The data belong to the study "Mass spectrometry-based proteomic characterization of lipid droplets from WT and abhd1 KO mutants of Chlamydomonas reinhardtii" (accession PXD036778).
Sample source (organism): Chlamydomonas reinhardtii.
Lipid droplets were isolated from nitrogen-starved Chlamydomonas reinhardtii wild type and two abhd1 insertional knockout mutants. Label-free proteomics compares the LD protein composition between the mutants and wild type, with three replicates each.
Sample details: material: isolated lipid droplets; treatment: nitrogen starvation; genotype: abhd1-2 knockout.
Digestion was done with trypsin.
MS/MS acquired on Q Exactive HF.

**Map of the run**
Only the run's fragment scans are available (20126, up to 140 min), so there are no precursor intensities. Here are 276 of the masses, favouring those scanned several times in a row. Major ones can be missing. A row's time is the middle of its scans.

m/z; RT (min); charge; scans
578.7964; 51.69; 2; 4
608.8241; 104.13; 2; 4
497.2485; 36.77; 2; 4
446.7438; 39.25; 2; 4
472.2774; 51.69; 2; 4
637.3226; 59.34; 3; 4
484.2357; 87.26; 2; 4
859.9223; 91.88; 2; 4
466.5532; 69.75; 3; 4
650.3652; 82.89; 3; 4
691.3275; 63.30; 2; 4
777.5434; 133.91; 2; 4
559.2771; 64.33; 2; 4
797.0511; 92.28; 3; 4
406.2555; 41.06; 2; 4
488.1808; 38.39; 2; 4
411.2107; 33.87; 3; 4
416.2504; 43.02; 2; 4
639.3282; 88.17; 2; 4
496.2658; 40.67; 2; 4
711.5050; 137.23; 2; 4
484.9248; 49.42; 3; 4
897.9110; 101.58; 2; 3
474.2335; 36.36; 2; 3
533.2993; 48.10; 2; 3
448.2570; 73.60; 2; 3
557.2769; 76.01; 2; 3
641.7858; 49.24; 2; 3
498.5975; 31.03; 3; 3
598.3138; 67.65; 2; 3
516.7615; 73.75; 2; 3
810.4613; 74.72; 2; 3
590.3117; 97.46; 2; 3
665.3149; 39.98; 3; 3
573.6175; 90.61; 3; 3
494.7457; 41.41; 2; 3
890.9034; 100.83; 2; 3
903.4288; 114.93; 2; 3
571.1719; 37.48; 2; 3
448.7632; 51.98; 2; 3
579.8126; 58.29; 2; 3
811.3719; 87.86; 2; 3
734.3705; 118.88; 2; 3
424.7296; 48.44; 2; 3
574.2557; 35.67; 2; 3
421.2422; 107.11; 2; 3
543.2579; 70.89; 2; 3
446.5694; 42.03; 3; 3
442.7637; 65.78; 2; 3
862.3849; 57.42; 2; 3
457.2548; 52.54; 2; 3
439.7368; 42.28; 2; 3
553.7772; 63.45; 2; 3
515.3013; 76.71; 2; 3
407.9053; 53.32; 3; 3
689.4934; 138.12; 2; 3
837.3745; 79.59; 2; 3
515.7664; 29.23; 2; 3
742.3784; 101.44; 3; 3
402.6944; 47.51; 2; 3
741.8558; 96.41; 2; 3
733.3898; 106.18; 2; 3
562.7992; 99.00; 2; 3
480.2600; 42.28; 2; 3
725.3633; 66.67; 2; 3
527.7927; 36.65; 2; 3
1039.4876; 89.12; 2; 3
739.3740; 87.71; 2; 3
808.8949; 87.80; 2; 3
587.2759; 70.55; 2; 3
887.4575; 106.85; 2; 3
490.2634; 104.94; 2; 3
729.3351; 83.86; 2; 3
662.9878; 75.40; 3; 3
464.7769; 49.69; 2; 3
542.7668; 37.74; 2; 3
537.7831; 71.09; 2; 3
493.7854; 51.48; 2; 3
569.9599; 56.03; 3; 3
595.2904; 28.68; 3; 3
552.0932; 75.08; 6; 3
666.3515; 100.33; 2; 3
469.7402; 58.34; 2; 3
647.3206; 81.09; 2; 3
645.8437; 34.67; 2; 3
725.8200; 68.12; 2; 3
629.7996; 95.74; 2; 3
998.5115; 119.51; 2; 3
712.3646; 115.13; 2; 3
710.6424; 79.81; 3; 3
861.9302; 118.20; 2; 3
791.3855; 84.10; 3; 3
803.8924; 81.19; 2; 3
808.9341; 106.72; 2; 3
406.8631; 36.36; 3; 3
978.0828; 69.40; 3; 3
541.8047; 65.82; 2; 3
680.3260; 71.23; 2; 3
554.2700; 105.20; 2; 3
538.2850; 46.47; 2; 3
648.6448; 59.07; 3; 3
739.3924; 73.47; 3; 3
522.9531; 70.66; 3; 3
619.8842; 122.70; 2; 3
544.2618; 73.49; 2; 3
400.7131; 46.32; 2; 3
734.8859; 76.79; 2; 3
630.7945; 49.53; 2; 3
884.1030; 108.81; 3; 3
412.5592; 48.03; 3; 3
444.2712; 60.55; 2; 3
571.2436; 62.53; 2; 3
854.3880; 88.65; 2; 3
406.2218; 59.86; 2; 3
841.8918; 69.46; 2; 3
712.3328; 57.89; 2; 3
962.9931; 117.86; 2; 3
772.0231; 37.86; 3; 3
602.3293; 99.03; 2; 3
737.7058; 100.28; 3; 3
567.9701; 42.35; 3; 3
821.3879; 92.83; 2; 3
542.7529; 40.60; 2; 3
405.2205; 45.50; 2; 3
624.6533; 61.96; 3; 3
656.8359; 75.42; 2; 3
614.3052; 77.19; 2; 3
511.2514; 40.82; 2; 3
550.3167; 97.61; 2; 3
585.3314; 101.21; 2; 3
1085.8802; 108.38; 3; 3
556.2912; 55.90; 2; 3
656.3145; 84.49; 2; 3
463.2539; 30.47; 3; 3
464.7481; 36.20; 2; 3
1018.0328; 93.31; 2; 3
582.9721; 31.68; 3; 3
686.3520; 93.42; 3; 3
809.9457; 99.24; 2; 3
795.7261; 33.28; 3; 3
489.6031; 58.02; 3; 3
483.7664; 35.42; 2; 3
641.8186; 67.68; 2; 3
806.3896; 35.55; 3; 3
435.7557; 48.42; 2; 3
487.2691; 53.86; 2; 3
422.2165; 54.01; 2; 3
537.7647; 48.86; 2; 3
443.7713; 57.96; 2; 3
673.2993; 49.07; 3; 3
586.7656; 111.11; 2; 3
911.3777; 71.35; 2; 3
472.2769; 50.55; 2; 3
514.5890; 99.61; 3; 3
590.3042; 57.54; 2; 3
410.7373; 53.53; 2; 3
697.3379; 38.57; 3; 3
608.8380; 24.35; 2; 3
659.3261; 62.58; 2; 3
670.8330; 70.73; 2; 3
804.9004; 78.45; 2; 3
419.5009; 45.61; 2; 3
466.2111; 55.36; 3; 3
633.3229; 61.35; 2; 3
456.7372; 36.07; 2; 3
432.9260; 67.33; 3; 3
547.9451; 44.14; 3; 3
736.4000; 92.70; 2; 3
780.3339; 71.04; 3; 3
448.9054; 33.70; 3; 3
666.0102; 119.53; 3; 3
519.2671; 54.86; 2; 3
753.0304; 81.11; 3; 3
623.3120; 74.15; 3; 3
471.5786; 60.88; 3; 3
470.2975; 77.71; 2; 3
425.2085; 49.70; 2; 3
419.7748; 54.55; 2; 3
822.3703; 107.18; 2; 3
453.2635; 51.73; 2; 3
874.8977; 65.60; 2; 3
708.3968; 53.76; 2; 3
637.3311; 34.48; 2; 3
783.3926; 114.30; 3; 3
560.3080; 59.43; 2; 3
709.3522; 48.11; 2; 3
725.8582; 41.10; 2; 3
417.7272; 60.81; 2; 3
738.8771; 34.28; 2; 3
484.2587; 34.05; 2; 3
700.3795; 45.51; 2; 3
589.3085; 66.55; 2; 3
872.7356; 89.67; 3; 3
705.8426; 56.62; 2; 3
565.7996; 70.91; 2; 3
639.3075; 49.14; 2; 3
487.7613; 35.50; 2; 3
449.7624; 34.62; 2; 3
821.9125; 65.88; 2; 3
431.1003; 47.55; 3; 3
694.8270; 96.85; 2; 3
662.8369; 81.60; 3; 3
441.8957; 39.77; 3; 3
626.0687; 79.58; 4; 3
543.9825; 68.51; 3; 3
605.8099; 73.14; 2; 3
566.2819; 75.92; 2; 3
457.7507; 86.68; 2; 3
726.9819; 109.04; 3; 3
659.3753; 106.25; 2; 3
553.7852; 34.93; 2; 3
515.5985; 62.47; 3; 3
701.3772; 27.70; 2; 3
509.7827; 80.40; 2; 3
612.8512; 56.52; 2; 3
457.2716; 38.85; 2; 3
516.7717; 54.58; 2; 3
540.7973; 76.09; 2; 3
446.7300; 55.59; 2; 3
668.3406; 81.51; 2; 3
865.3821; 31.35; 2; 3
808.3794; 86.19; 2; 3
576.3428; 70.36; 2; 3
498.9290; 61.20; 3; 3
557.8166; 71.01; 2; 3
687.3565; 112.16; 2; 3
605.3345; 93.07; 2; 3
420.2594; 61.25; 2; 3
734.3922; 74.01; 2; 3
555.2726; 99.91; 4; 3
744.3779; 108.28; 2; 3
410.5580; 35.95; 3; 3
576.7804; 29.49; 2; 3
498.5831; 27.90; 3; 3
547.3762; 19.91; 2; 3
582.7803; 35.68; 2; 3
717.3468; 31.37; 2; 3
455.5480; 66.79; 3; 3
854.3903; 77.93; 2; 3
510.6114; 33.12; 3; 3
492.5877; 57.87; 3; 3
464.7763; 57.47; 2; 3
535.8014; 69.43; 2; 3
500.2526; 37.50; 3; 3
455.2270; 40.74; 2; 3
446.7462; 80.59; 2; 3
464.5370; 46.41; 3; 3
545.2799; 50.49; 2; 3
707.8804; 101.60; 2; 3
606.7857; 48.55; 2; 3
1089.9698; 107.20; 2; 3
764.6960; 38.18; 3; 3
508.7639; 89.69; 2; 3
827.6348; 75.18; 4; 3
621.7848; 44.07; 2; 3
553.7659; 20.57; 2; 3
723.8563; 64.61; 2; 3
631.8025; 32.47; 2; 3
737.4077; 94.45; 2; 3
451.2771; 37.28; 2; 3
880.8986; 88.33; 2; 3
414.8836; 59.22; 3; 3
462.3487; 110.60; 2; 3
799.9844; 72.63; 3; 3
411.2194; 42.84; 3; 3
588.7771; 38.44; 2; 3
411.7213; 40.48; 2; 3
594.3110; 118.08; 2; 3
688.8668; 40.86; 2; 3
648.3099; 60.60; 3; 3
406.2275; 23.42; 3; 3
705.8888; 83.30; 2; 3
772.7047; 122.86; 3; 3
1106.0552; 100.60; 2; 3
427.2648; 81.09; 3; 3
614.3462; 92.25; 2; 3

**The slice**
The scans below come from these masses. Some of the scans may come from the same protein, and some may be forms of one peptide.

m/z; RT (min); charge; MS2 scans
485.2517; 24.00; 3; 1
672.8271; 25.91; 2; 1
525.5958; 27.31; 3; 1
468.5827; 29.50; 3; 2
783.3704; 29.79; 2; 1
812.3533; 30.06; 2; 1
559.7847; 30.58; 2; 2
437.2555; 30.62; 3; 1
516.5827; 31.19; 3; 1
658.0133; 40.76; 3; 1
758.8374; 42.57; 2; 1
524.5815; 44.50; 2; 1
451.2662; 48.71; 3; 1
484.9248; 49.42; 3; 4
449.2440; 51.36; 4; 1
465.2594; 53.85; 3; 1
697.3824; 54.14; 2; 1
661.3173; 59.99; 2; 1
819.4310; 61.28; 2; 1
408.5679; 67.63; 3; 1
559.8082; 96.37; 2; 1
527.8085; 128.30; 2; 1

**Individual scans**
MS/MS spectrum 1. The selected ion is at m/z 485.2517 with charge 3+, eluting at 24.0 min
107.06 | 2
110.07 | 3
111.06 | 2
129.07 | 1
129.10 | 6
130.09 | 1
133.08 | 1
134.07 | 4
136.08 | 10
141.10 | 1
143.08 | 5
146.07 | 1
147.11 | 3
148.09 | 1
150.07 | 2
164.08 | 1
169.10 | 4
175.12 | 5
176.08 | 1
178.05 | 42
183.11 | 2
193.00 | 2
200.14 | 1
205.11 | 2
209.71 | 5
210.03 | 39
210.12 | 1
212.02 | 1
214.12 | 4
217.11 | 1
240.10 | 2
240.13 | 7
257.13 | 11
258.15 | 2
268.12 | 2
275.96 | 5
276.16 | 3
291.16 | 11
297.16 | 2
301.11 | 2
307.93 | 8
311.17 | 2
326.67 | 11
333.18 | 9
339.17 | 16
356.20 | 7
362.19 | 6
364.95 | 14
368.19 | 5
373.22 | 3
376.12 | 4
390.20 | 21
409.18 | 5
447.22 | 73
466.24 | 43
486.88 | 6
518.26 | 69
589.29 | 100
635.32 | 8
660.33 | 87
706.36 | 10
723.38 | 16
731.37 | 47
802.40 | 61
Interpreted peaks:
| m/z | ion |
|---|---|
| 147.11 | y1 +K |
| 276.16 | y2 +E |
| 333.18 | y3 +G |
| 390.20 | y4 +G |
| 447.22 | y5 +G |
| 518.26 | y6 +A |
| 589.29 | y7 +A |
| 660.33 | y8 +A |
| 731.37 | y9 +A |
| 802.40 | y10 +A |
| 356.20 | b3 +QVQ |
| 723.38 | b7 |
| 129.10 | y1-H2O |
| 130.09 | y1-NH3 |
| 258.15 | y2-H2O |
| 210.12 | b2-H2O |
| 339.17 | b3-NH3 |
| 466.24 | b4-H2O |
| 635.32 | b6-NH3 |
| 706.36 | b7-NH3 |
| 200.14 | a2 |
| 129.07 | int AG |
| 141.10 | int PA-CO |
| 143.08 | int AA |
| 169.10 | int PA |
| 214.12 | int AAA |
| 240.13 | int PAA |
| 257.13 | int QQ |
| 297.16 | int QPA |
| 311.17 | int PAAA |
Call: QVQQPAAAAAAGGGEK (99%)
Protein: Glycerol-3-phosphate acyltransferase (CHLRE_06g273250v5, H9CTH0)

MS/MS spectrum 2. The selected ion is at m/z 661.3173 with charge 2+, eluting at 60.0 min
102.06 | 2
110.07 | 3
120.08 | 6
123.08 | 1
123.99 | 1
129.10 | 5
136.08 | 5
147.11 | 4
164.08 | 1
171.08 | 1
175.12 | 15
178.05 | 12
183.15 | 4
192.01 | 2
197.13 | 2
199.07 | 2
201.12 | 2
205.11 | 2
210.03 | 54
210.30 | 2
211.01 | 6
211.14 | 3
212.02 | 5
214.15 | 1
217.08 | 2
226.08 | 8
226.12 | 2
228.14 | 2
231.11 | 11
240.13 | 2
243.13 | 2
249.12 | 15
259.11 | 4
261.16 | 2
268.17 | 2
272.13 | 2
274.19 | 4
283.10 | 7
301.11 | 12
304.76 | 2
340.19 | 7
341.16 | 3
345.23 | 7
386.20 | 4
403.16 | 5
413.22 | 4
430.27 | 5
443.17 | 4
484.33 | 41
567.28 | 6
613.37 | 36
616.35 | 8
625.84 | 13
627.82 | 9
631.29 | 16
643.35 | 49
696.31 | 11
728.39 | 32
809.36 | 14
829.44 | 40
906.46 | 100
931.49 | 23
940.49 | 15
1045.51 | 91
Interpreted peaks:
| m/z | ion |
|---|---|
| 175.12 | y1 +R |
| 274.19 | y2 +V |
| 484.33 | y4 +PI |
| 613.37 | y5 +E |
| 728.39 | y6 +D |
| 829.44 | y7 +T |
| 1045.51 | y9 +DT |
| 259.11 | b2-H2O |
| 102.06 | a1 |
| 249.12 | a2 |
| 340.19 | int EPI |
| 120.08 | imm(F) |
Call: EFDTTDEPIVR (99%)
Protein: Uncharacterized protein (CHLRE_16g658526v5, A0A2K3CTC6)

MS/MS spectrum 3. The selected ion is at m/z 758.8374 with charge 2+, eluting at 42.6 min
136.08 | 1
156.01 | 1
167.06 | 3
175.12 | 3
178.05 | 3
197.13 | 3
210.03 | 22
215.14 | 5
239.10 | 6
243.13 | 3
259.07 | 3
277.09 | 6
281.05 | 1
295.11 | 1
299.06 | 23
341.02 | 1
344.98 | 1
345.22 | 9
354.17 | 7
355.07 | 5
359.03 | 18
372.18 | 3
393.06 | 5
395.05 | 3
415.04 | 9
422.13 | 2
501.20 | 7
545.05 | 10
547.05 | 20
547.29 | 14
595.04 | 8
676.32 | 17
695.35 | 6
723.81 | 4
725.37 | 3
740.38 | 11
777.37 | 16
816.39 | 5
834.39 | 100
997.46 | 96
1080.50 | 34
Interpreted peaks:
| m/z | ion |
|---|---|
| 175.12 | y1 +R |
| 345.22 | y3 +AV |
| 547.29 | y5 +SD |
| 676.32 | y6 +E |
| 777.37 | y7 +T |
| 834.39 | y8 +G |
| 997.46 | y9 +Y |
| 243.13 | b2 +EL |
| 372.18 | b3 +E |
| 816.39 | y8-H2O |
| 1080.50 | y10-CH4SO |
| 354.17 | b3-H2O |
| 501.20 | b4-H2O |
| 215.14 | a2 |
| 259.07 | int EM[+15.9949]-H2O |
| 277.09 | int EM[+15.9949] |
| 136.08 | imm(Y) |
Call: ELEM[+15.9949]YGTESDAVR via the M+1 peak (99%)
Protein: Uncharacterized protein (CHLRE_06g278139v5, A8J947)

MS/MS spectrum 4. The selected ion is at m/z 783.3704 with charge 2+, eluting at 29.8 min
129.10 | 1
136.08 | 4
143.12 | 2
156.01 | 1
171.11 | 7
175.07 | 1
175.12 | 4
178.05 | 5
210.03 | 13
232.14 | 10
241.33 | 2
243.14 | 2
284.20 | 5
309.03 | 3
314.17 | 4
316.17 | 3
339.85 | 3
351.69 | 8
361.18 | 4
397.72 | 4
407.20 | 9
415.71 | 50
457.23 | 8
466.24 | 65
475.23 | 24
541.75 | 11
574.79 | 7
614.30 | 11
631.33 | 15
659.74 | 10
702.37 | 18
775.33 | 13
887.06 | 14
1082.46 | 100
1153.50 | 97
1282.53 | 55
Interpreted peaks:
| m/z | ion |
|---|---|
| 175.12 | y1 +R |
| 232.14 | y2 +G |
| 361.18 | y3 +E |
| 475.23 | y4 +N |
| 631.33 | y5 +R |
| 702.37 | y6 +A |
| 415.71 | y7(2+) +Q |
| 466.24 | y8(2+) +T |
| 1082.46 | y9 +C[+47.9847] |
| 1153.50 | y10 +A |
| 1282.53 | y11 +E |
| 171.11 | b2 +VA |
| 284.20 | b3 +L |
| 614.30 | y5-NH3 |
| 407.20 | y7-NH3(2+) |
| 457.23 | y8-H2O(2+) |
| 143.12 | a2 |
| 243.14 | int LE |
| 314.17 | int ALE |
Call: VALEAC[+47.9847]TQARNEGR (85%); else anything else (15%)
Protein: Ribulose bisphosphate carboxylase large chain (rbcL, P00877)

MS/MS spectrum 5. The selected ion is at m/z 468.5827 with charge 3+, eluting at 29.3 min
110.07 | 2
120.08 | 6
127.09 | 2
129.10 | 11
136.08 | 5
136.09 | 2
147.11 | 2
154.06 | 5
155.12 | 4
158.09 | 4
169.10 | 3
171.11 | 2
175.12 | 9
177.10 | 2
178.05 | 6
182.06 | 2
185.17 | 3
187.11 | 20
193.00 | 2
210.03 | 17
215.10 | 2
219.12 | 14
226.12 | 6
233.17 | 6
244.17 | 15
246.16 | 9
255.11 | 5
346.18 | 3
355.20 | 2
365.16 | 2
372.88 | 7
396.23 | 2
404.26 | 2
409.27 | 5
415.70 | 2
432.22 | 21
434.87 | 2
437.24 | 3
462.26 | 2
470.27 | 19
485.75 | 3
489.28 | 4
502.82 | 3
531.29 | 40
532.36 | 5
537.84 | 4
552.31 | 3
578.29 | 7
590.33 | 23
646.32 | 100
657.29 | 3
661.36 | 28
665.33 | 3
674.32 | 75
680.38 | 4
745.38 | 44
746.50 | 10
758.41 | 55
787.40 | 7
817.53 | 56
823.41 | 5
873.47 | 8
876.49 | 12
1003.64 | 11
Interpreted peaks:
| m/z | ion |
|---|---|
| 175.12 | y1 +R |
| 246.16 | y2 +A |
| 432.22 | y4 +GE |
| 531.29 | y5 +V |
| 646.32 | y6 +D |
| 745.38 | y7 +V |
| 873.47 | y8 +K |
| 437.24 | y8(2+) |
| 346.18 | b3 +M[+15.9949]VV |
| 758.41 | b7 |
| 158.09 | y1-NH3 |
| 485.75 | y9-NH3(2+) |
| 219.12 | a2 |
| 171.11 | int VA |
| 187.11 | int VD-CO |
| 215.10 | int VD |
Call: M[+15.9949]VVANKVDVGEAR (99%)
Protein: Uncharacterized protein (CHLRE_06g278139v5, A8J947)

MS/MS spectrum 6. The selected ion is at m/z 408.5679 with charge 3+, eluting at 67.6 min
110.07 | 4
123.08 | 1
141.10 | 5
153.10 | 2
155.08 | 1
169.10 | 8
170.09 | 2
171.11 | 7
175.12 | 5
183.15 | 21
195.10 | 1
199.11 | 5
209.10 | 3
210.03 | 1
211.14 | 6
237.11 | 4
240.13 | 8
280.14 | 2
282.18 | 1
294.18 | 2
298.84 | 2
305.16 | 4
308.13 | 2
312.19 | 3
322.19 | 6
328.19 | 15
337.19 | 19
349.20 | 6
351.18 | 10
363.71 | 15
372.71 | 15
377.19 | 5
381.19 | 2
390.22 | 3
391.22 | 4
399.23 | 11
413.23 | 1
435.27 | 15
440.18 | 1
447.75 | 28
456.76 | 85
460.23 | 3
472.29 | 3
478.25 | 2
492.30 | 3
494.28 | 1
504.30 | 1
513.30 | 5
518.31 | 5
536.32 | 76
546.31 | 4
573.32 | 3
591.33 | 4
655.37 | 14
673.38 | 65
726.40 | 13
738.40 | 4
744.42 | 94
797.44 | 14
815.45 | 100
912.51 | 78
Interpreted peaks:
| m/z | ion |
|---|---|
| 175.12 | y1 +R |
| 322.19 | y2 +F |
| 435.27 | y3 +L |
| 536.32 | y4 +T |
| 673.38 | y5 +H |
| 337.19 | y5(2+) |
| 744.42 | y6 +A |
| 372.71 | y6(2+) |
| 815.45 | y7 +A |
| 912.51 | y8 +P |
| 456.76 | y8(2+) |
| 513.30 | y9(2+) +L |
| 199.11 | b2 +TP |
| 312.19 | b3 +L |
| 305.16 | y2-NH3 |
| 518.31 | y4-H2O |
| 655.37 | y5-H2O |
| 328.19 | y5-H2O(2+) |
| 726.40 | y6-H2O |
| 363.71 | y6-H2O(2+) |
| 797.44 | y7-H2O |
| 399.23 | y7-H2O(2+) |
| 447.75 | y8-H2O(2+) |
| 504.30 | y9-H2O(2+) |
| 294.18 | b3-H2O |
| 171.11 | a2 |
| 141.10 | int PA-CO |
| 169.10 | int PA |
| 183.15 | int PL-CO |
| 209.10 | int AH |
| 211.14 | int PL |
| 240.13 | int PAA |
| 280.14 | int AAH |
| 282.18 | int LPA |
| 377.19 | int PAAH |
| 381.19 | int AAHT |
| 591.33 | int PAAHTL |
| 110.07 | imm(H) |
Call: TPLPAAHTLFR (99%)
Protein: Glycosyltransferase subfamily 4-like N-terminal domain-containing protein (CHLRE_12g516550v5, A0A2K3D3T2)

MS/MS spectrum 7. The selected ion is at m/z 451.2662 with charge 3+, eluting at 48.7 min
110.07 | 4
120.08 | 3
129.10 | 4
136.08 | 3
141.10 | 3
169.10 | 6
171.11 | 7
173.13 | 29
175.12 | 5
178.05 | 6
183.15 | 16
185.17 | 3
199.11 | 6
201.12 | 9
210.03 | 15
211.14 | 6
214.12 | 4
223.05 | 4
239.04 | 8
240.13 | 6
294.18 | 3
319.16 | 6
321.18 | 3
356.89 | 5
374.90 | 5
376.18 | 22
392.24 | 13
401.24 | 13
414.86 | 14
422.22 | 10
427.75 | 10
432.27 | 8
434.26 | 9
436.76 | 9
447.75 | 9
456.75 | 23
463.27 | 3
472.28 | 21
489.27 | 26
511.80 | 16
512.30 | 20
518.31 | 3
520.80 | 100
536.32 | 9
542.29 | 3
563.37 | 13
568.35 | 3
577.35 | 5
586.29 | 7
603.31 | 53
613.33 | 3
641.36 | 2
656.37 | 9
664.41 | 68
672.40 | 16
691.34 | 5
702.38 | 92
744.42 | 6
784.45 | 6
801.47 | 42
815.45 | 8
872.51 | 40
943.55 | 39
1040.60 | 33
Against scan 6, the neutral mass is about 128.09 Da heavier. The peaks in common include that scan's b2. Moved by the same mass, divided by the ion's charge: that scan's y3 to 563.37 (y4 here), y4 to 664.41 (y5 here), y5 to 801.47 (y6 here), y5(2+) to 401.24 (y6(2+) here), y6 to 872.51 (y7 here).
Interpreted peaks:
| m/z | ion |
|---|---|
| 563.37 | y4 |
| 664.41 | y5 +T |
| 801.47 | y6 +H |
| 401.24 | y6(2+) |
| 872.51 | y7 +A |
| 436.76 | y7(2+) |
| 943.55 | y8 +A |
| 472.28 | y8(2+) |
| 1040.60 | y9 +P |
| 520.80 | y9(2+) |
| 577.35 | y10(2+) +L |
| 199.11 | b2 +TP |
| 129.10 | y1-H2O |
| 432.27 | y3-H2O |
| 784.45 | y6-NH3 |
| 392.24 | y6-H2O(2+) |
| 427.75 | y7-H2O(2+) |
| 463.27 | y8-H2O(2+) |
| 511.80 | y9-H2O(2+) |
| 294.18 | b3-H2O |
| 171.11 | a2 |
| 141.10 | int PA-CO |
| 169.10 | int PA |
| 183.15 | int PL-CO |
| 211.14 | int PL |
| 240.13 | int PAA |
| 518.31 | int TLFR |
| 110.07 | imm(H) |
| 120.08 | imm(F) |
| 512.30 | y9-H2O(2+)+i |
Call: TPLPAAHTLFRK (99%)
Protein: Glycosyltransferase subfamily 4-like N-terminal domain-containing protein (CHLRE_12g516550v5, A0A2K3D3T2)

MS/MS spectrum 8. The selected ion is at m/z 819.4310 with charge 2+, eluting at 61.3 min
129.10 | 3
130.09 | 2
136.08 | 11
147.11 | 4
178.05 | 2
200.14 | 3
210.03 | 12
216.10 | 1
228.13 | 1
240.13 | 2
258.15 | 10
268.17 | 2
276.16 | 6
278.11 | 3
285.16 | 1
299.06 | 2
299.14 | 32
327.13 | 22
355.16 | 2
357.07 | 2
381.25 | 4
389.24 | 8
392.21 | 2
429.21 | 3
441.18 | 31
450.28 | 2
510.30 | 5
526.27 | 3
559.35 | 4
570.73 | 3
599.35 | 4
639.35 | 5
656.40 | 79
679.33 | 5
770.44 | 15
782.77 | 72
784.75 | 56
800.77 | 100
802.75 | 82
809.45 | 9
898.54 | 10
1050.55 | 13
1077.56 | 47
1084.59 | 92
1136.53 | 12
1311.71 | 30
Interpreted peaks:
| m/z | ion |
|---|---|
| 147.11 | y1 +K |
| 276.16 | y2 +E |
| 389.24 | y3 +I |
| 559.35 | y5 +GL |
| 656.40 | y6 +P |
| 770.44 | y7 +N |
| 898.54 | y8 +K |
| 1084.59 | y10 +GE |
| 599.35 | y11(2+) +L |
| 1311.71 | y12 +N |
| 327.13 | b2 +YY |
| 441.18 | b3 +N |
| 1136.53 | b10 |
| 129.10 | y1-H2O |
| 130.09 | y1-NH3 |
| 258.15 | y2-H2O |
| 299.14 | a2 |
| 200.14 | int NL-CO |
| 228.13 | int NL |
| 268.17 | int PGL |
| 278.11 | int YN |
| 285.16 | int NLG |
| 381.25 | int PGLI |
| 429.21 | int GEKN |
| 136.08 | imm(Y) |
Call: YYNLGEKNPGLIEK (99%)
Protein: Glycerol-3-phosphate acyltransferase (CHLRE_06g273250v5, H9CTH0)

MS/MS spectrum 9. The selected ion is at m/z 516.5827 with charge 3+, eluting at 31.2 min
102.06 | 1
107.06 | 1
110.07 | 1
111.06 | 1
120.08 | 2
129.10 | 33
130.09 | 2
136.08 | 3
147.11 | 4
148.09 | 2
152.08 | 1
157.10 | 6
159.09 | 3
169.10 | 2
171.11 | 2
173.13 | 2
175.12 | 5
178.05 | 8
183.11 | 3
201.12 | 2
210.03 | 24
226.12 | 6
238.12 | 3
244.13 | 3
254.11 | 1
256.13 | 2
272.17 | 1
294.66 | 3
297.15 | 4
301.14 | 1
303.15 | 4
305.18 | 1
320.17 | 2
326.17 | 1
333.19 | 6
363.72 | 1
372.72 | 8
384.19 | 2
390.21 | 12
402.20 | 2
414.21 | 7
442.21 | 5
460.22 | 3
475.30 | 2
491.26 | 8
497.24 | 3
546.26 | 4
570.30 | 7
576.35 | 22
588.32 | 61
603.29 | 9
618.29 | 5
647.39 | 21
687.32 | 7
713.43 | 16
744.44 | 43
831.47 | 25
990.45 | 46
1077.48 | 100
Interpreted peaks:
| m/z | ion |
|---|---|
| 147.11 | y1 +K |
| 333.19 | y2 +W |
| 390.21 | y3 +G |
| 491.26 | y4 +T |
| 588.32 | y5 +P |
| 294.66 | y5(2+) |
| 990.45 | y9 |
| 1077.48 | y10 +S |
| 603.29 | y11(2+) +K |
| 157.10 | b2 +GV |
| 130.09 | y1-NH3 |
| 570.30 | y5-H2O |
| 687.32 | y13-H2O(2+) |
| 129.10 | a2 |
| 171.11 | int VA |
| 238.12 | int PTG-H2O |
| 244.13 | int DK |
| 256.13 | int PTG |
| 402.20 | int ADKS |
| 442.21 | int PTGW |
| 102.06 | imm(E) |
| 159.09 | imm(W) |
Call: GVADKSGSEEPTGWK (99%)
Protein: Glycerol-3-phosphate acyltransferase (CHLRE_06g273250v5, H9CTH0)

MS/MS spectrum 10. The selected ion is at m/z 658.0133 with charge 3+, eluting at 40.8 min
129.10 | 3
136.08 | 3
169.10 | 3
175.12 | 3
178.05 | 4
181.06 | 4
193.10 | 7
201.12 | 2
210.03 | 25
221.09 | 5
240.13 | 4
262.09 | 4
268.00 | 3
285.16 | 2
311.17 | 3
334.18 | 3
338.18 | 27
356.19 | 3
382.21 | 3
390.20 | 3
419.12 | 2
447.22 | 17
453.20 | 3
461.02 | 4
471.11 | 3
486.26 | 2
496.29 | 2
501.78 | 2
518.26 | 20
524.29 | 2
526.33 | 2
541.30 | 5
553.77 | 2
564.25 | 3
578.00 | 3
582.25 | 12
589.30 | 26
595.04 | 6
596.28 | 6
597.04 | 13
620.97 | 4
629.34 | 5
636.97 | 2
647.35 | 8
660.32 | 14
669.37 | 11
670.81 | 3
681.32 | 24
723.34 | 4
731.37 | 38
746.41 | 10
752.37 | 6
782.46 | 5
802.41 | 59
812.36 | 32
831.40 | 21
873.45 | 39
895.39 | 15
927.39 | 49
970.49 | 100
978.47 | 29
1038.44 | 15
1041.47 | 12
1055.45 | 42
Compared with scan 1, the neutral mass is about 518.28 Da heavier. Recurring here: scan 1's y4, y5, y6, y7, y8, y9 and y10.
Interpreted peaks:
| m/z | ion |
|---|---|
| 390.20 | y4 |
| 447.22 | y5 +G |
| 518.26 | y6 +A |
| 589.30 | y7 +A |
| 660.32 | y8 +A |
| 731.37 | y9 +A |
| 802.41 | y10 +A |
| 873.45 | y11 +A |
| 970.49 | y12 +P |
| 221.09 | b2 +GY |
| 334.18 | b3 +L |
| 647.35 | b6 +GKQ |
| 746.41 | b7 +V |
| 501.78 | b9(2+) +QQ |
| 129.10 | y1-H2O |
| 629.34 | b6-H2O |
| 541.30 | b10-H2O(2+) |
| 193.10 | a2 |
| 169.10 | int PA |
| 240.13 | int PAA |
| 285.16 | int AAAA |
| 311.17 | int PAAA |
| 356.19 | int QVQ |
| 382.21 | int PAAAA |
| 136.08 | imm(Y) |
Call: GYLGKQVQQPAAAAAAGGGEK (99%)
Protein: Glycerol-3-phosphate acyltransferase (CHLRE_06g273250v5, H9CTH0)

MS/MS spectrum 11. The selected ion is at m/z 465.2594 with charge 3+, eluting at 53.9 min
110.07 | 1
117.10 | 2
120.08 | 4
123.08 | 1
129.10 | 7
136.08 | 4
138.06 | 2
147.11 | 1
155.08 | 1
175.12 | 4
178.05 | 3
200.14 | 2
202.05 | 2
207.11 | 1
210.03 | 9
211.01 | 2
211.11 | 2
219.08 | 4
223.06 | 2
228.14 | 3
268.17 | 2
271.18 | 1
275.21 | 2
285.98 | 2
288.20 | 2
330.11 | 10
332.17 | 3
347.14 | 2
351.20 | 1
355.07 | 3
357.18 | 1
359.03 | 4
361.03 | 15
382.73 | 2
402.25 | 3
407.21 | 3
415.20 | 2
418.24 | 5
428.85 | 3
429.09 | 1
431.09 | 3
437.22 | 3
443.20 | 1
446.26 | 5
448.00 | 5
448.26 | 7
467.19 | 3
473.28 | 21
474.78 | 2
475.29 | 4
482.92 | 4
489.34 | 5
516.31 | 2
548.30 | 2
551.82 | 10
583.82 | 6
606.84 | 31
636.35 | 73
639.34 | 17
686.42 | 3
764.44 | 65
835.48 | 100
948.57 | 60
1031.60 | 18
Interpreted peaks:
| m/z | ion |
|---|---|
| 175.12 | y1 +R |
| 288.20 | y2 +L |
| 402.25 | y3 +N |
| 473.28 | y4 +A |
| 636.35 | y5 +Y |
| 764.44 | y6 +K |
| 382.73 | y6(2+) |
| 835.48 | y7 +A |
| 418.24 | y7(2+) |
| 948.57 | y8 +I |
| 474.78 | y8(2+) |
| 548.30 | y9(2+) +M[+15.9949] |
| 583.82 | y10(2+) +A |
| 228.14 | b2 +VQ |
| 1031.60 | y9-CH4SO |
| 516.31 | y9-CH4SO(2+) |
| 551.82 | y10-CH4SO(2+) |
| 639.34 | y11-NH3(2+) |
| 211.11 | b2-NH3 |
| 200.14 | a2 |
| 271.18 | a3 |
| 219.08 | int AM[+15.9949] |
| 332.17 | int AM[+15.9949]I |
| 347.14 | int QAM[+15.9949] |
| 136.08 | imm(Y) |
Call: VQAM[+15.9949]IAKYANLR (99%)
Protein: Glycerol-3-phosphate acyltransferase (CHLRE_06g273250v5, H9CTH0)

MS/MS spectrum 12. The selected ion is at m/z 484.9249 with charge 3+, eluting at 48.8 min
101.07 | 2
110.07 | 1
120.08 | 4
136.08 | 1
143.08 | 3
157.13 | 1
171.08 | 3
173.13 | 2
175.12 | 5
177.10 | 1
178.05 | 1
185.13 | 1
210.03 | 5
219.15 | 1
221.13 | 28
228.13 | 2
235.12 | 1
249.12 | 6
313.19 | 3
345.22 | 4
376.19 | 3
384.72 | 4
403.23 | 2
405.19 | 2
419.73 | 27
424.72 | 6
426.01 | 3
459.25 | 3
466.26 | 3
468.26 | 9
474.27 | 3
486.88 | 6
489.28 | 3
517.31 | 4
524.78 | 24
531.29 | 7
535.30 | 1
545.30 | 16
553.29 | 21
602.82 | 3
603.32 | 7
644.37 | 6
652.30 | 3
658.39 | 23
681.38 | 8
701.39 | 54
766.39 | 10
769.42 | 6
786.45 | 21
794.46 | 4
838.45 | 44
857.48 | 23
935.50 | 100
Interpreted peaks:
| m/z | ion |
|---|---|
| 175.12 | y1 +R |
| 403.23 | y3 +VE |
| 531.29 | y4 +Q |
| 644.37 | y5 +I |
| 701.39 | y6 +G |
| 838.45 | y7 +H |
| 419.73 | y7(2+) |
| 935.50 | y8 +P |
| 468.26 | y8(2+) |
| 524.78 | y9(2+) +P[+15.9949] |
| 553.29 | y10(2+) +G |
| 602.82 | y11(2+) +V |
| 249.12 | b2 +TF |
| 459.25 | y8-H2O(2+) |
| 221.13 | a2 |
| 143.08 | int GP[+15.9949]-CO |
| 171.08 | int GP[+15.9949] |
| 228.13 | int QV |
| 235.12 | int PH |
| 405.19 | int GP[+15.9949]PH |
| 101.07 | imm(Q) |
| 110.07 | imm(H) |
| 120.08 | imm(F) |
Call: TFVGP[+15.9949]PHGIQVER (90%)
Protein: Ribulose bisphosphate carboxylase large chain (rbcL, P00877)

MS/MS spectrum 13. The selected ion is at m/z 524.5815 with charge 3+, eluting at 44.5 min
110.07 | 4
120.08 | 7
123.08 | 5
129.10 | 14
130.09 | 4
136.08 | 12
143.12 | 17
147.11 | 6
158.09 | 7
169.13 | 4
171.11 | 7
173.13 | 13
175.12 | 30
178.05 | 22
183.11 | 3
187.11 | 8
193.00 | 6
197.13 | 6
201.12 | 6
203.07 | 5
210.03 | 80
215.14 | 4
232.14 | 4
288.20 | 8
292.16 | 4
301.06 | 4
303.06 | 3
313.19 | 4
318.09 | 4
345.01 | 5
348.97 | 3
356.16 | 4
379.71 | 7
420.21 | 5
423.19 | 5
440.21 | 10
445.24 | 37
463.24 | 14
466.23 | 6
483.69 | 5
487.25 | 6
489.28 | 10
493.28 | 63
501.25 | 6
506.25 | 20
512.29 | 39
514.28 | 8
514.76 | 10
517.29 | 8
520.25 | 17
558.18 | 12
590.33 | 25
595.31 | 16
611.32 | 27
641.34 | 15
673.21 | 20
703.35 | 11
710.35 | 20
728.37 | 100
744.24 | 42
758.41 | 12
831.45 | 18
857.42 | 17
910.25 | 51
Interpreted peaks:
| m/z | ion |
|---|---|
| 175.12 | y1 +R |
| 288.20 | y2 +L |
| 512.29 | y4 +SH |
| 641.34 | y5 +E |
| 728.37 | y6 +S |
| 857.42 | y7 +E |
| 171.11 | b2 +GL |
| 158.09 | y1-NH3 |
| 710.35 | y6-H2O |
| 420.21 | y7-H2O(2+) |
| 143.12 | a2 |
| 318.09 | int SDD |
| 110.07 | imm(H) |
Call: GLLSDDNESESHLR (99%)
Protein: Uncharacterized protein (CHLRE_16g658526v5, A0A2K3CTC6)

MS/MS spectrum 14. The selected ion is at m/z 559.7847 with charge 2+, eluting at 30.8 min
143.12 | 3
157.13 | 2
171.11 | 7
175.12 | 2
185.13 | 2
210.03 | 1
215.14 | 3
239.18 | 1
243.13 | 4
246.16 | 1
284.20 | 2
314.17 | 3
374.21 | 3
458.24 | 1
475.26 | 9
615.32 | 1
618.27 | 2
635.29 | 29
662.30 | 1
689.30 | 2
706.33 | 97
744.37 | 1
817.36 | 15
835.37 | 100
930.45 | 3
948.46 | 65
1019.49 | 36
Against scan 4, this peptide measures about 447.17 Da lighter. The peaks in common include that scan's b2, b3 and y1. Shifted by that mass: that scan's y9 to 635.29 (y5 here), y10 to 706.33 (y6 here), y11 to 835.37 (y7 here).
Interpreted peaks:
| m/z | ion |
|---|---|
| 175.12 | y1 +R |
| 246.16 | y2 +A |
| 374.21 | y3 +Q |
| 475.26 | y4 +T |
| 635.29 | y5 +C[+57.0215] |
| 706.33 | y6 +A |
| 835.37 | y7 +E |
| 948.46 | y8 +L |
| 1019.49 | y9 +A |
| 171.11 | b2 +VA |
| 284.20 | b3 +L |
| 458.24 | y4-NH3 |
| 618.27 | y5-NH3 |
| 689.30 | y6-NH3 |
| 817.36 | y7-H2O |
| 930.45 | y8-H2O |
| 143.12 | a2 |
| 157.13 | int AL-CO |
| 185.13 | int AL |
| 215.14 | int LE-CO |
| 243.13 | int LE |
| 314.17 | int ALE |
Call: VALEAC[+57.0215]TQAR (99%)
Protein: Ribulose bisphosphate carboxylase large chain (rbcL, P00877)

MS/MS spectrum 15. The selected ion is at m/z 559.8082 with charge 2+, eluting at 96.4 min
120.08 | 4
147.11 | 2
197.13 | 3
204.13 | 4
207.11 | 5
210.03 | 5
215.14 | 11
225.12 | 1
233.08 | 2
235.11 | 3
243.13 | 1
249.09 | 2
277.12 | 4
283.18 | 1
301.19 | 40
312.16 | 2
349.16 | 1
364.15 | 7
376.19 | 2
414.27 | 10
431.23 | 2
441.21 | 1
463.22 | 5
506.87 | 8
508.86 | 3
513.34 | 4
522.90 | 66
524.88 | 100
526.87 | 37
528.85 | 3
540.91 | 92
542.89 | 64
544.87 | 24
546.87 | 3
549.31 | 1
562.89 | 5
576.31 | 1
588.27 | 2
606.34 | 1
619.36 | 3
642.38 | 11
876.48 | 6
Interpreted peaks:
| m/z | ion |
|---|---|
| 147.11 | y1 +K |
| 204.13 | y2 +G |
| 301.19 | y3 +P |
| 414.27 | y4 +L |
| 513.34 | y5 +V |
| 642.38 | y6 +E |
| 876.48 | y8 +SF |
| 243.13 | b2 +EL |
| 283.18 | y3-H2O |
| 225.12 | b2-H2O |
| 312.16 | b3-H2O |
| 588.27 | b5-H2O |
| 215.14 | a2 |
| 120.08 | imm(F) |
Call: ELSFEVLPGK (99%)
Protein: ABC transporter domain-containing protein (CHLRE_15g637761v5, A0A2K3CWL4)

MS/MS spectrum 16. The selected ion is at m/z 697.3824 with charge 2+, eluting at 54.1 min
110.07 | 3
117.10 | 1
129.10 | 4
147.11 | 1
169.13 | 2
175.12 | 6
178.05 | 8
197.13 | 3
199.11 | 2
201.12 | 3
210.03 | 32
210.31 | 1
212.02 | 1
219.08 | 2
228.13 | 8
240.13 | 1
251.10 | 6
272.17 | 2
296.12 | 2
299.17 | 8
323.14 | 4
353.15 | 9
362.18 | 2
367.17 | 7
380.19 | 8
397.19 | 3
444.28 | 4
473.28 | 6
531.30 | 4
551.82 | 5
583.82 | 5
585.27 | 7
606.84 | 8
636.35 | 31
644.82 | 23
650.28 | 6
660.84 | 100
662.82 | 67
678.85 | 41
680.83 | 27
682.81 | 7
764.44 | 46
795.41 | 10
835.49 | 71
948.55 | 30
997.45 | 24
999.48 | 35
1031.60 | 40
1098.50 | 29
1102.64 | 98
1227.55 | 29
Same neutral mass as scan 11, in a different charge state and at about the same time. Recurring here: that scan's b2, y1, y4, y5, y6, y7, y8 and y10(2+).
Interpreted peaks:
| m/z | ion |
|---|---|
| 175.12 | y1 +R |
| 473.28 | y4 +ANL |
| 636.35 | y5 +Y |
| 764.44 | y6 +K |
| 835.49 | y7 +A |
| 948.55 | y8 +I |
| 583.82 | y10(2+) +AM[+15.9949] |
| 228.13 | b2 +VQ |
| 299.17 | b3 +A |
| 1031.60 | y9-CH4SO |
| 1102.64 | y10-CH4SO |
| 551.82 | y10-CH4SO(2+) |
Call: VQAM[+15.9949]IAKYANLR (99%)
Protein: Glycerol-3-phosphate acyltransferase (CHLRE_06g273250v5, H9CTH0)

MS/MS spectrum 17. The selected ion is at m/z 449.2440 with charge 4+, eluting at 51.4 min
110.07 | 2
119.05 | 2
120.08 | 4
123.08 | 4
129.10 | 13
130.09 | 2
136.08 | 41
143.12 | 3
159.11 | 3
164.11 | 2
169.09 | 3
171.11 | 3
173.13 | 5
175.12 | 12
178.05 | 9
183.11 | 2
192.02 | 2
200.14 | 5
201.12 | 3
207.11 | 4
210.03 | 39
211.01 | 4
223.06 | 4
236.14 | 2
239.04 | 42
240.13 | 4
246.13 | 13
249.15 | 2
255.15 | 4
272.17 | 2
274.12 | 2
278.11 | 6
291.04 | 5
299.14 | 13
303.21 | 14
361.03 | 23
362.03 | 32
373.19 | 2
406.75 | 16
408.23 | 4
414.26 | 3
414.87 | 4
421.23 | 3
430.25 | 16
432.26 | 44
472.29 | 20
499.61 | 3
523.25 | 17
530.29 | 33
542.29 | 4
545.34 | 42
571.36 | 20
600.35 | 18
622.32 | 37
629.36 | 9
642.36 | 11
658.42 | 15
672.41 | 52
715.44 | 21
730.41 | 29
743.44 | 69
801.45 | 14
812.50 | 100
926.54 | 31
Against scan 8, the neutral mass is about 156.10 Da heavier. Moved by the same mass: that scan's y1 to 303.21 (y2 here), y2 to 432.26 (y3 here), y3 to 545.34 (y4 here), y5 to 715.44 (y6 here), y6 to 812.50 (y7 here).
Interpreted peaks:
| m/z | ion |
|---|---|
| 175.12 | y1 +R |
| 303.21 | y2 +K |
| 432.26 | y3 +E |
| 545.34 | y4 +I |
| 658.42 | y5 +L |
| 715.44 | y6 +G |
| 812.50 | y7 +P |
| 406.75 | y7(2+) |
| 926.54 | y8 +N |
| 299.14 | a2 |
| 136.08 | imm(Y) |
Call: YYNLGEKNPGLIEKR (99%)
Protein: Glycerol-3-phosphate acyltransferase (CHLRE_06g273250v5, H9CTH0)

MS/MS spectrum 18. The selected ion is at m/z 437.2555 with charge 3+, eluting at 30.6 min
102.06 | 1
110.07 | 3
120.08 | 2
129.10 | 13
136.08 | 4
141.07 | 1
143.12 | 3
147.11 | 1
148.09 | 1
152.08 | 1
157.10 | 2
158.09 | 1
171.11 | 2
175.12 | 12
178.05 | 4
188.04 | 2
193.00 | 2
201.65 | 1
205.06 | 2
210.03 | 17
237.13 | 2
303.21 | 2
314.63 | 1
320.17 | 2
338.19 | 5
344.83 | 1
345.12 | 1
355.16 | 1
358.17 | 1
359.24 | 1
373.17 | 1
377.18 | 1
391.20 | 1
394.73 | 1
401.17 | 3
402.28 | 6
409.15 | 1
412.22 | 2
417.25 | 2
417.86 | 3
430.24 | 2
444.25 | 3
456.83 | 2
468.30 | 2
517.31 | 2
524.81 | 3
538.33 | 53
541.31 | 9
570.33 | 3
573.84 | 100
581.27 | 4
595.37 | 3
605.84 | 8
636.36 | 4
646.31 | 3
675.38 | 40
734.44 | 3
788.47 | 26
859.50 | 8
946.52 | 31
Interpreted peaks:
| m/z | ion |
|---|---|
| 175.12 | y1 +R |
| 359.24 | y3 +AI |
| 595.37 | y5 +HV |
| 468.30 | y8(2+) +ALR |
| 570.33 | y10(2+) +GM[+15.9949] |
| 605.84 | y11(2+) +A |
| 171.11 | b2 +VA |
| 158.09 | y1-NH3 |
| 734.44 | y6-NH3 |
| 538.33 | y10-CH4SO(2+) |
| 573.84 | y11-CH4SO(2+) |
| 143.12 | a2 |
| 110.07 | imm(H) |
Call: VAGM[+15.9949]ALRHVAIR (90%)
Protein: Glycosyltransferase subfamily 4-like N-terminal domain-containing protein (CHLRE_12g516550v5, A0A2K3D3T2)
Probable second peptide in the scan: GVGM[+15.9949]SALTGDVKR (3+, m/z 436.23): b2 157.10, y2 303.21, y3 402.28, y4 517.31, y6 675.38, y7 788.47, y8 859.50

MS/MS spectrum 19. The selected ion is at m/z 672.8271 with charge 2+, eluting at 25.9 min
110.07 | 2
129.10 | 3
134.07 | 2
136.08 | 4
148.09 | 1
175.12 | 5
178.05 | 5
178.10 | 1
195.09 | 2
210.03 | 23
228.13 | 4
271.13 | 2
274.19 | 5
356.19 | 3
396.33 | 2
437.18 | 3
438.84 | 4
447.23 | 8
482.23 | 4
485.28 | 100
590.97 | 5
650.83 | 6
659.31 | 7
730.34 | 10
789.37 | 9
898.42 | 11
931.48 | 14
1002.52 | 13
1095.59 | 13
Interpreted peaks:
| m/z | ion |
|---|---|
| 175.12 | y1 +R |
| 447.23 | y4 +GTN |
| 659.31 | y6 +PD |
| 730.34 | y7 +A |
| 271.13 | b2 +[+42.0106]-VE |
| 898.42 | b8 |
Call: [+42.0106]-VETSRAPDGTNR (90%)
Protein: Glycerol-3-phosphate acyltransferase (CHLRE_06g273250v5, H9CTH0)

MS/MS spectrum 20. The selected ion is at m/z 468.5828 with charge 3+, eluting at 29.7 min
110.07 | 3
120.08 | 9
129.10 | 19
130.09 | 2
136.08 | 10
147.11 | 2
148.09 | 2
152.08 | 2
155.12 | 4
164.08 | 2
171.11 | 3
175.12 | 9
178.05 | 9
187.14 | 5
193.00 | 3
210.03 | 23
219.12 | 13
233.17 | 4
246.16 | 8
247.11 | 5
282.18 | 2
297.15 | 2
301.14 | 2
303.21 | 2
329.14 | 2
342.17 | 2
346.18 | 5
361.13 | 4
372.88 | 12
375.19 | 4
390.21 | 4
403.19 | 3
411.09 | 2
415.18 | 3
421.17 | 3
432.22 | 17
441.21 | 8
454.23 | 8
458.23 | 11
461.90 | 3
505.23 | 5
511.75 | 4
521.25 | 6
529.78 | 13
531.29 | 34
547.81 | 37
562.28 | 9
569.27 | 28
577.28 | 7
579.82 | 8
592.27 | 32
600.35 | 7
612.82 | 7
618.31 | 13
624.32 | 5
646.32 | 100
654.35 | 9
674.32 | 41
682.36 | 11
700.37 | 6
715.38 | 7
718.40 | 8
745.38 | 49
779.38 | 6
The same precursor as scan 5 and at about the same time. The peaks in common include that scan's b3, y1, y2, y4, y5, y6 and y7.
Interpreted peaks:
| m/z | ion |
|---|---|
| 175.12 | y1 +R |
| 246.16 | y2 +A |
| 432.22 | y4 +GE |
| 531.29 | y5 +V |
| 646.32 | y6 +D |
| 745.38 | y7 +V |
| 529.78 | y10(2+) +ANK |
| 247.11 | b2 +M[+15.9949]V |
| 346.18 | b3 +V |
| 282.18 | b3-CH4SO |
| 219.12 | a2 |
Call: M[+15.9949]VVANKVDVGEAR (99%)
Protein: Uncharacterized protein (CHLRE_06g278139v5, A8J947)

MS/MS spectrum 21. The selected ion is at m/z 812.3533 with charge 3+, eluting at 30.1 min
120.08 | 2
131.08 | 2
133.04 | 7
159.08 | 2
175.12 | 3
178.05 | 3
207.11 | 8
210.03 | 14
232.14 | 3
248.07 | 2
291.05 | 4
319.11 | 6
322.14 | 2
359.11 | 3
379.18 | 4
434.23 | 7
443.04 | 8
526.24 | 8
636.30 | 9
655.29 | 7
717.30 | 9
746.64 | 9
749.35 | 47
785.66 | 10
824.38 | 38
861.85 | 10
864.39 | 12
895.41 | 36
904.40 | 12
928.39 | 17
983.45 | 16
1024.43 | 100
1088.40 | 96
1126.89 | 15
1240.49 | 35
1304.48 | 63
Interpreted peaks:
| m/z | ion |
|---|---|
| 175.12 | y1 +R |
| 434.23 | y4 +AST |
| 636.30 | y6 +SD |
| 824.38 | y8 +ST |
| 895.41 | y9 +A |
| 904.40 | y17(2+) |
| 983.45 | y19(2+) +GT |
| 322.14 | b3 +SFS |
| 207.11 | a2 |
| 120.08 | imm(F) |
Call: SFSM[+15.9949]GTPREESNAEASTSDASTR via the M+1 peak (90%)
Protein: ethanolamine-phosphate cytidylyltransferase (ECT, Q84JV7)

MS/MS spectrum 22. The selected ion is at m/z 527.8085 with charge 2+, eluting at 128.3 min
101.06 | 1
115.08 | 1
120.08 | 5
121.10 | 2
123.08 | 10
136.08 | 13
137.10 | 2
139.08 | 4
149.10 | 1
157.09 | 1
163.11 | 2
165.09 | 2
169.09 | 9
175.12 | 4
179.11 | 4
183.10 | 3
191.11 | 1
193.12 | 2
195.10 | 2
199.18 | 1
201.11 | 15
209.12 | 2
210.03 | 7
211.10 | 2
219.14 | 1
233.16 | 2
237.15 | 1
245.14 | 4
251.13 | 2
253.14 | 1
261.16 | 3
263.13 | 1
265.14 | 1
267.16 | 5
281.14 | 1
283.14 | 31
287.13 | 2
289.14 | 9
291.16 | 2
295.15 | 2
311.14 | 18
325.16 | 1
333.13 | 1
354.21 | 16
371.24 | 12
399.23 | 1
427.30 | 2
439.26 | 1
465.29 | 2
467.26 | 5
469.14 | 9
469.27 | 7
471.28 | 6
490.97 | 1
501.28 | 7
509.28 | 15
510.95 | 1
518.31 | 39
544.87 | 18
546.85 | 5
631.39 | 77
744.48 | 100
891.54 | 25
Interpreted peaks:
| m/z | ion |
|---|---|
| 175.12 | y1 +R |
| 371.24 | y3 +PV |
| 518.31 | y4 +F |
| 631.39 | y5 +L |
| 744.48 | y6 +I |
| 891.54 | y7 +F |
| 311.14 | b2 +YF |
| 354.21 | y3-NH3 |
| 501.28 | y4-NH3 |
| 283.14 | a2 |
| 120.08 | imm(F) |
| 136.08 | imm(Y) |
Call: YFILFPVR (99%)
Protein: Glycerol-3-phosphate acyltransferase (CHLRE_06g273250v5, H9CTH0)

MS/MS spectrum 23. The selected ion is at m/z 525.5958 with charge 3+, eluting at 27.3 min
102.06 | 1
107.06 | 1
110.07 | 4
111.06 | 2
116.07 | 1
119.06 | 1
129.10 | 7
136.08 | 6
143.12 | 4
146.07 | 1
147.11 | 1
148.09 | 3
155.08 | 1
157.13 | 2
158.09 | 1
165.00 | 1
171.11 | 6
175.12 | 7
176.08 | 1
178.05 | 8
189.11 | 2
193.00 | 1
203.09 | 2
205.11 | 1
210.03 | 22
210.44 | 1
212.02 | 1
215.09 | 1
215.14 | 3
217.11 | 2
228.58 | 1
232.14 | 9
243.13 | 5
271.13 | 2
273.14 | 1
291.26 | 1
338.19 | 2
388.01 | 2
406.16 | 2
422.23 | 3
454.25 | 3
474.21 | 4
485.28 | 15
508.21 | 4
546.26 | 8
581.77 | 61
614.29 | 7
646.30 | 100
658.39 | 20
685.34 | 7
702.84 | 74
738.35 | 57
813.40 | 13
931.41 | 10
Compared with scan 4, the neutral mass is about 9.04 Da heavier. The peaks in common include scan 4's b2, y1 and y2.
Interpreted peaks:
| m/z | ion |
|---|---|
| 175.12 | y1 +R |
| 232.14 | y2 +G |
| 546.26 | y9(2+) |
| 581.77 | y10(2+) +A |
| 646.30 | y11(2+) +E |
| 702.84 | y12(2+) +L |
| 738.35 | y13(2+) +A |
| 171.11 | b2 +VA |
| 158.09 | y1-NH3 |
| 685.34 | y6-NH3 |
| 813.40 | y7-NH3 |
| 143.12 | a2 |
| 215.14 | int LE-CO |
| 243.13 | int LE |
| 474.21 | int LEAC[+57.0215] |
| 102.06 | imm(E) |
Call: VALEAC[+57.0215]TQARNEGR (98%)
Protein: Ribulose bisphosphate carboxylase large chain (rbcL, P00877)

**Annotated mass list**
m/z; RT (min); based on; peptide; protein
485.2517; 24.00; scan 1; QVQQPAAAAAAGGGEK; Glycerol-3-phosphate acyltransferase (H9CTH0)
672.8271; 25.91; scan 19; [+42.0106]-VETSRAPDGTNR; Glycerol-3-phosphate acyltransferase (H9CTH0)
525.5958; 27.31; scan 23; VALEAC[+57.0215]TQARNEGR; rbcL
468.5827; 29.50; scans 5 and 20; M[+15.9949]VVANKVDVGEAR; Uncharacterized protein (A8J947)
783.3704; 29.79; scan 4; VALEAC[+47.9847]TQARNEGR; rbcL
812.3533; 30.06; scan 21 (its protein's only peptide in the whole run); SFSM[+15.9949]GTPREESNAEASTSDASTR via the M+1 peak; ECT (rests on one peptide)
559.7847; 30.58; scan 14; VALEAC[+57.0215]TQAR; rbcL
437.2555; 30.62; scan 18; VAGM[+15.9949]ALRHVAIR; Glycosyltransferase subfamily 4-like N-terminal domain-containing protein (A0A2K3D3T2)
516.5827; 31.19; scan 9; GVADKSGSEEPTGWK; Glycerol-3-phosphate acyltransferase (H9CTH0)
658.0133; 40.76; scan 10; GYLGKQVQQPAAAAAAGGGEK; Glycerol-3-phosphate acyltransferase (H9CTH0)
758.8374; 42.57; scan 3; ELEM[+15.9949]YGTESDAVR via the M+1 peak; Uncharacterized protein (A8J947)
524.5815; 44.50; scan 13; GLLSDDNESESHLR; Uncharacterized protein (A0A2K3CTC6)
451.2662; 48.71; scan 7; TPLPAAHTLFRK; Glycosyltransferase subfamily 4-like N-terminal domain-containing protein (A0A2K3D3T2)
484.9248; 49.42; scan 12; TFVGP[+15.9949]PHGIQVER; rbcL
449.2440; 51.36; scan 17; YYNLGEKNPGLIEKR; Glycerol-3-phosphate acyltransferase (H9CTH0)
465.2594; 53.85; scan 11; VQAM[+15.9949]IAKYANLR; Glycerol-3-phosphate acyltransferase (H9CTH0)
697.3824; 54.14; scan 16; VQAM[+15.9949]IAKYANLR; Glycerol-3-phosphate acyltransferase (H9CTH0)
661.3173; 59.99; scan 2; EFDTTDEPIVR; Uncharacterized protein (A0A2K3CTC6)
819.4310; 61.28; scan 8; YYNLGEKNPGLIEK; Glycerol-3-phosphate acyltransferase (H9CTH0)
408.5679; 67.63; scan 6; TPLPAAHTLFR; Glycosyltransferase subfamily 4-like N-terminal domain-containing protein (A0A2K3D3T2)
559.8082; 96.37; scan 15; ELSFEVLPGK; ABC transporter domain-containing protein (A0A2K3CWL4)
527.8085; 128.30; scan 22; YFILFPVR; Glycerol-3-phosphate acyltransferase (H9CTH0)

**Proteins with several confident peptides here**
- Scans 1, 8, 9, 10, 11, 16, 17, 19 and 22: 8 peptides of Glycerol-3-phosphate acyltransferase (CHLRE_06g273250v5, H9CTH0). These scans cover residues 2-13, 127-134, 362-373, 383-397, 407-427 and 431-445 of its 456 residues.
- Scans 2 and 13: 2 peptides of Uncharacterized protein (CHLRE_16g658526v5, A0A2K3CTC6). These scans cover residues 500-513 and 674-684 of its 698 residues.
- Scans 3, 5 and 20: 2 peptides of Uncharacterized protein (CHLRE_06g278139v5, A8J947). These scans cover residues 111-136 of its 210 residues.
- Scans 4, 12, 14 and 23: 3 peptides of Ribulose bisphosphate carboxylase large chain (rbcL, P00877). These scans cover residues 147-159 and 422-435 of its 475 residues.
- Scans 6, 7 and 18: 3 peptides of Glycosyltransferase subfamily 4-like N-terminal domain-containing protein (CHLRE_12g516550v5, A0A2K3D3T2). These scans cover residues 109-120 and 251-262 of its 392 residues.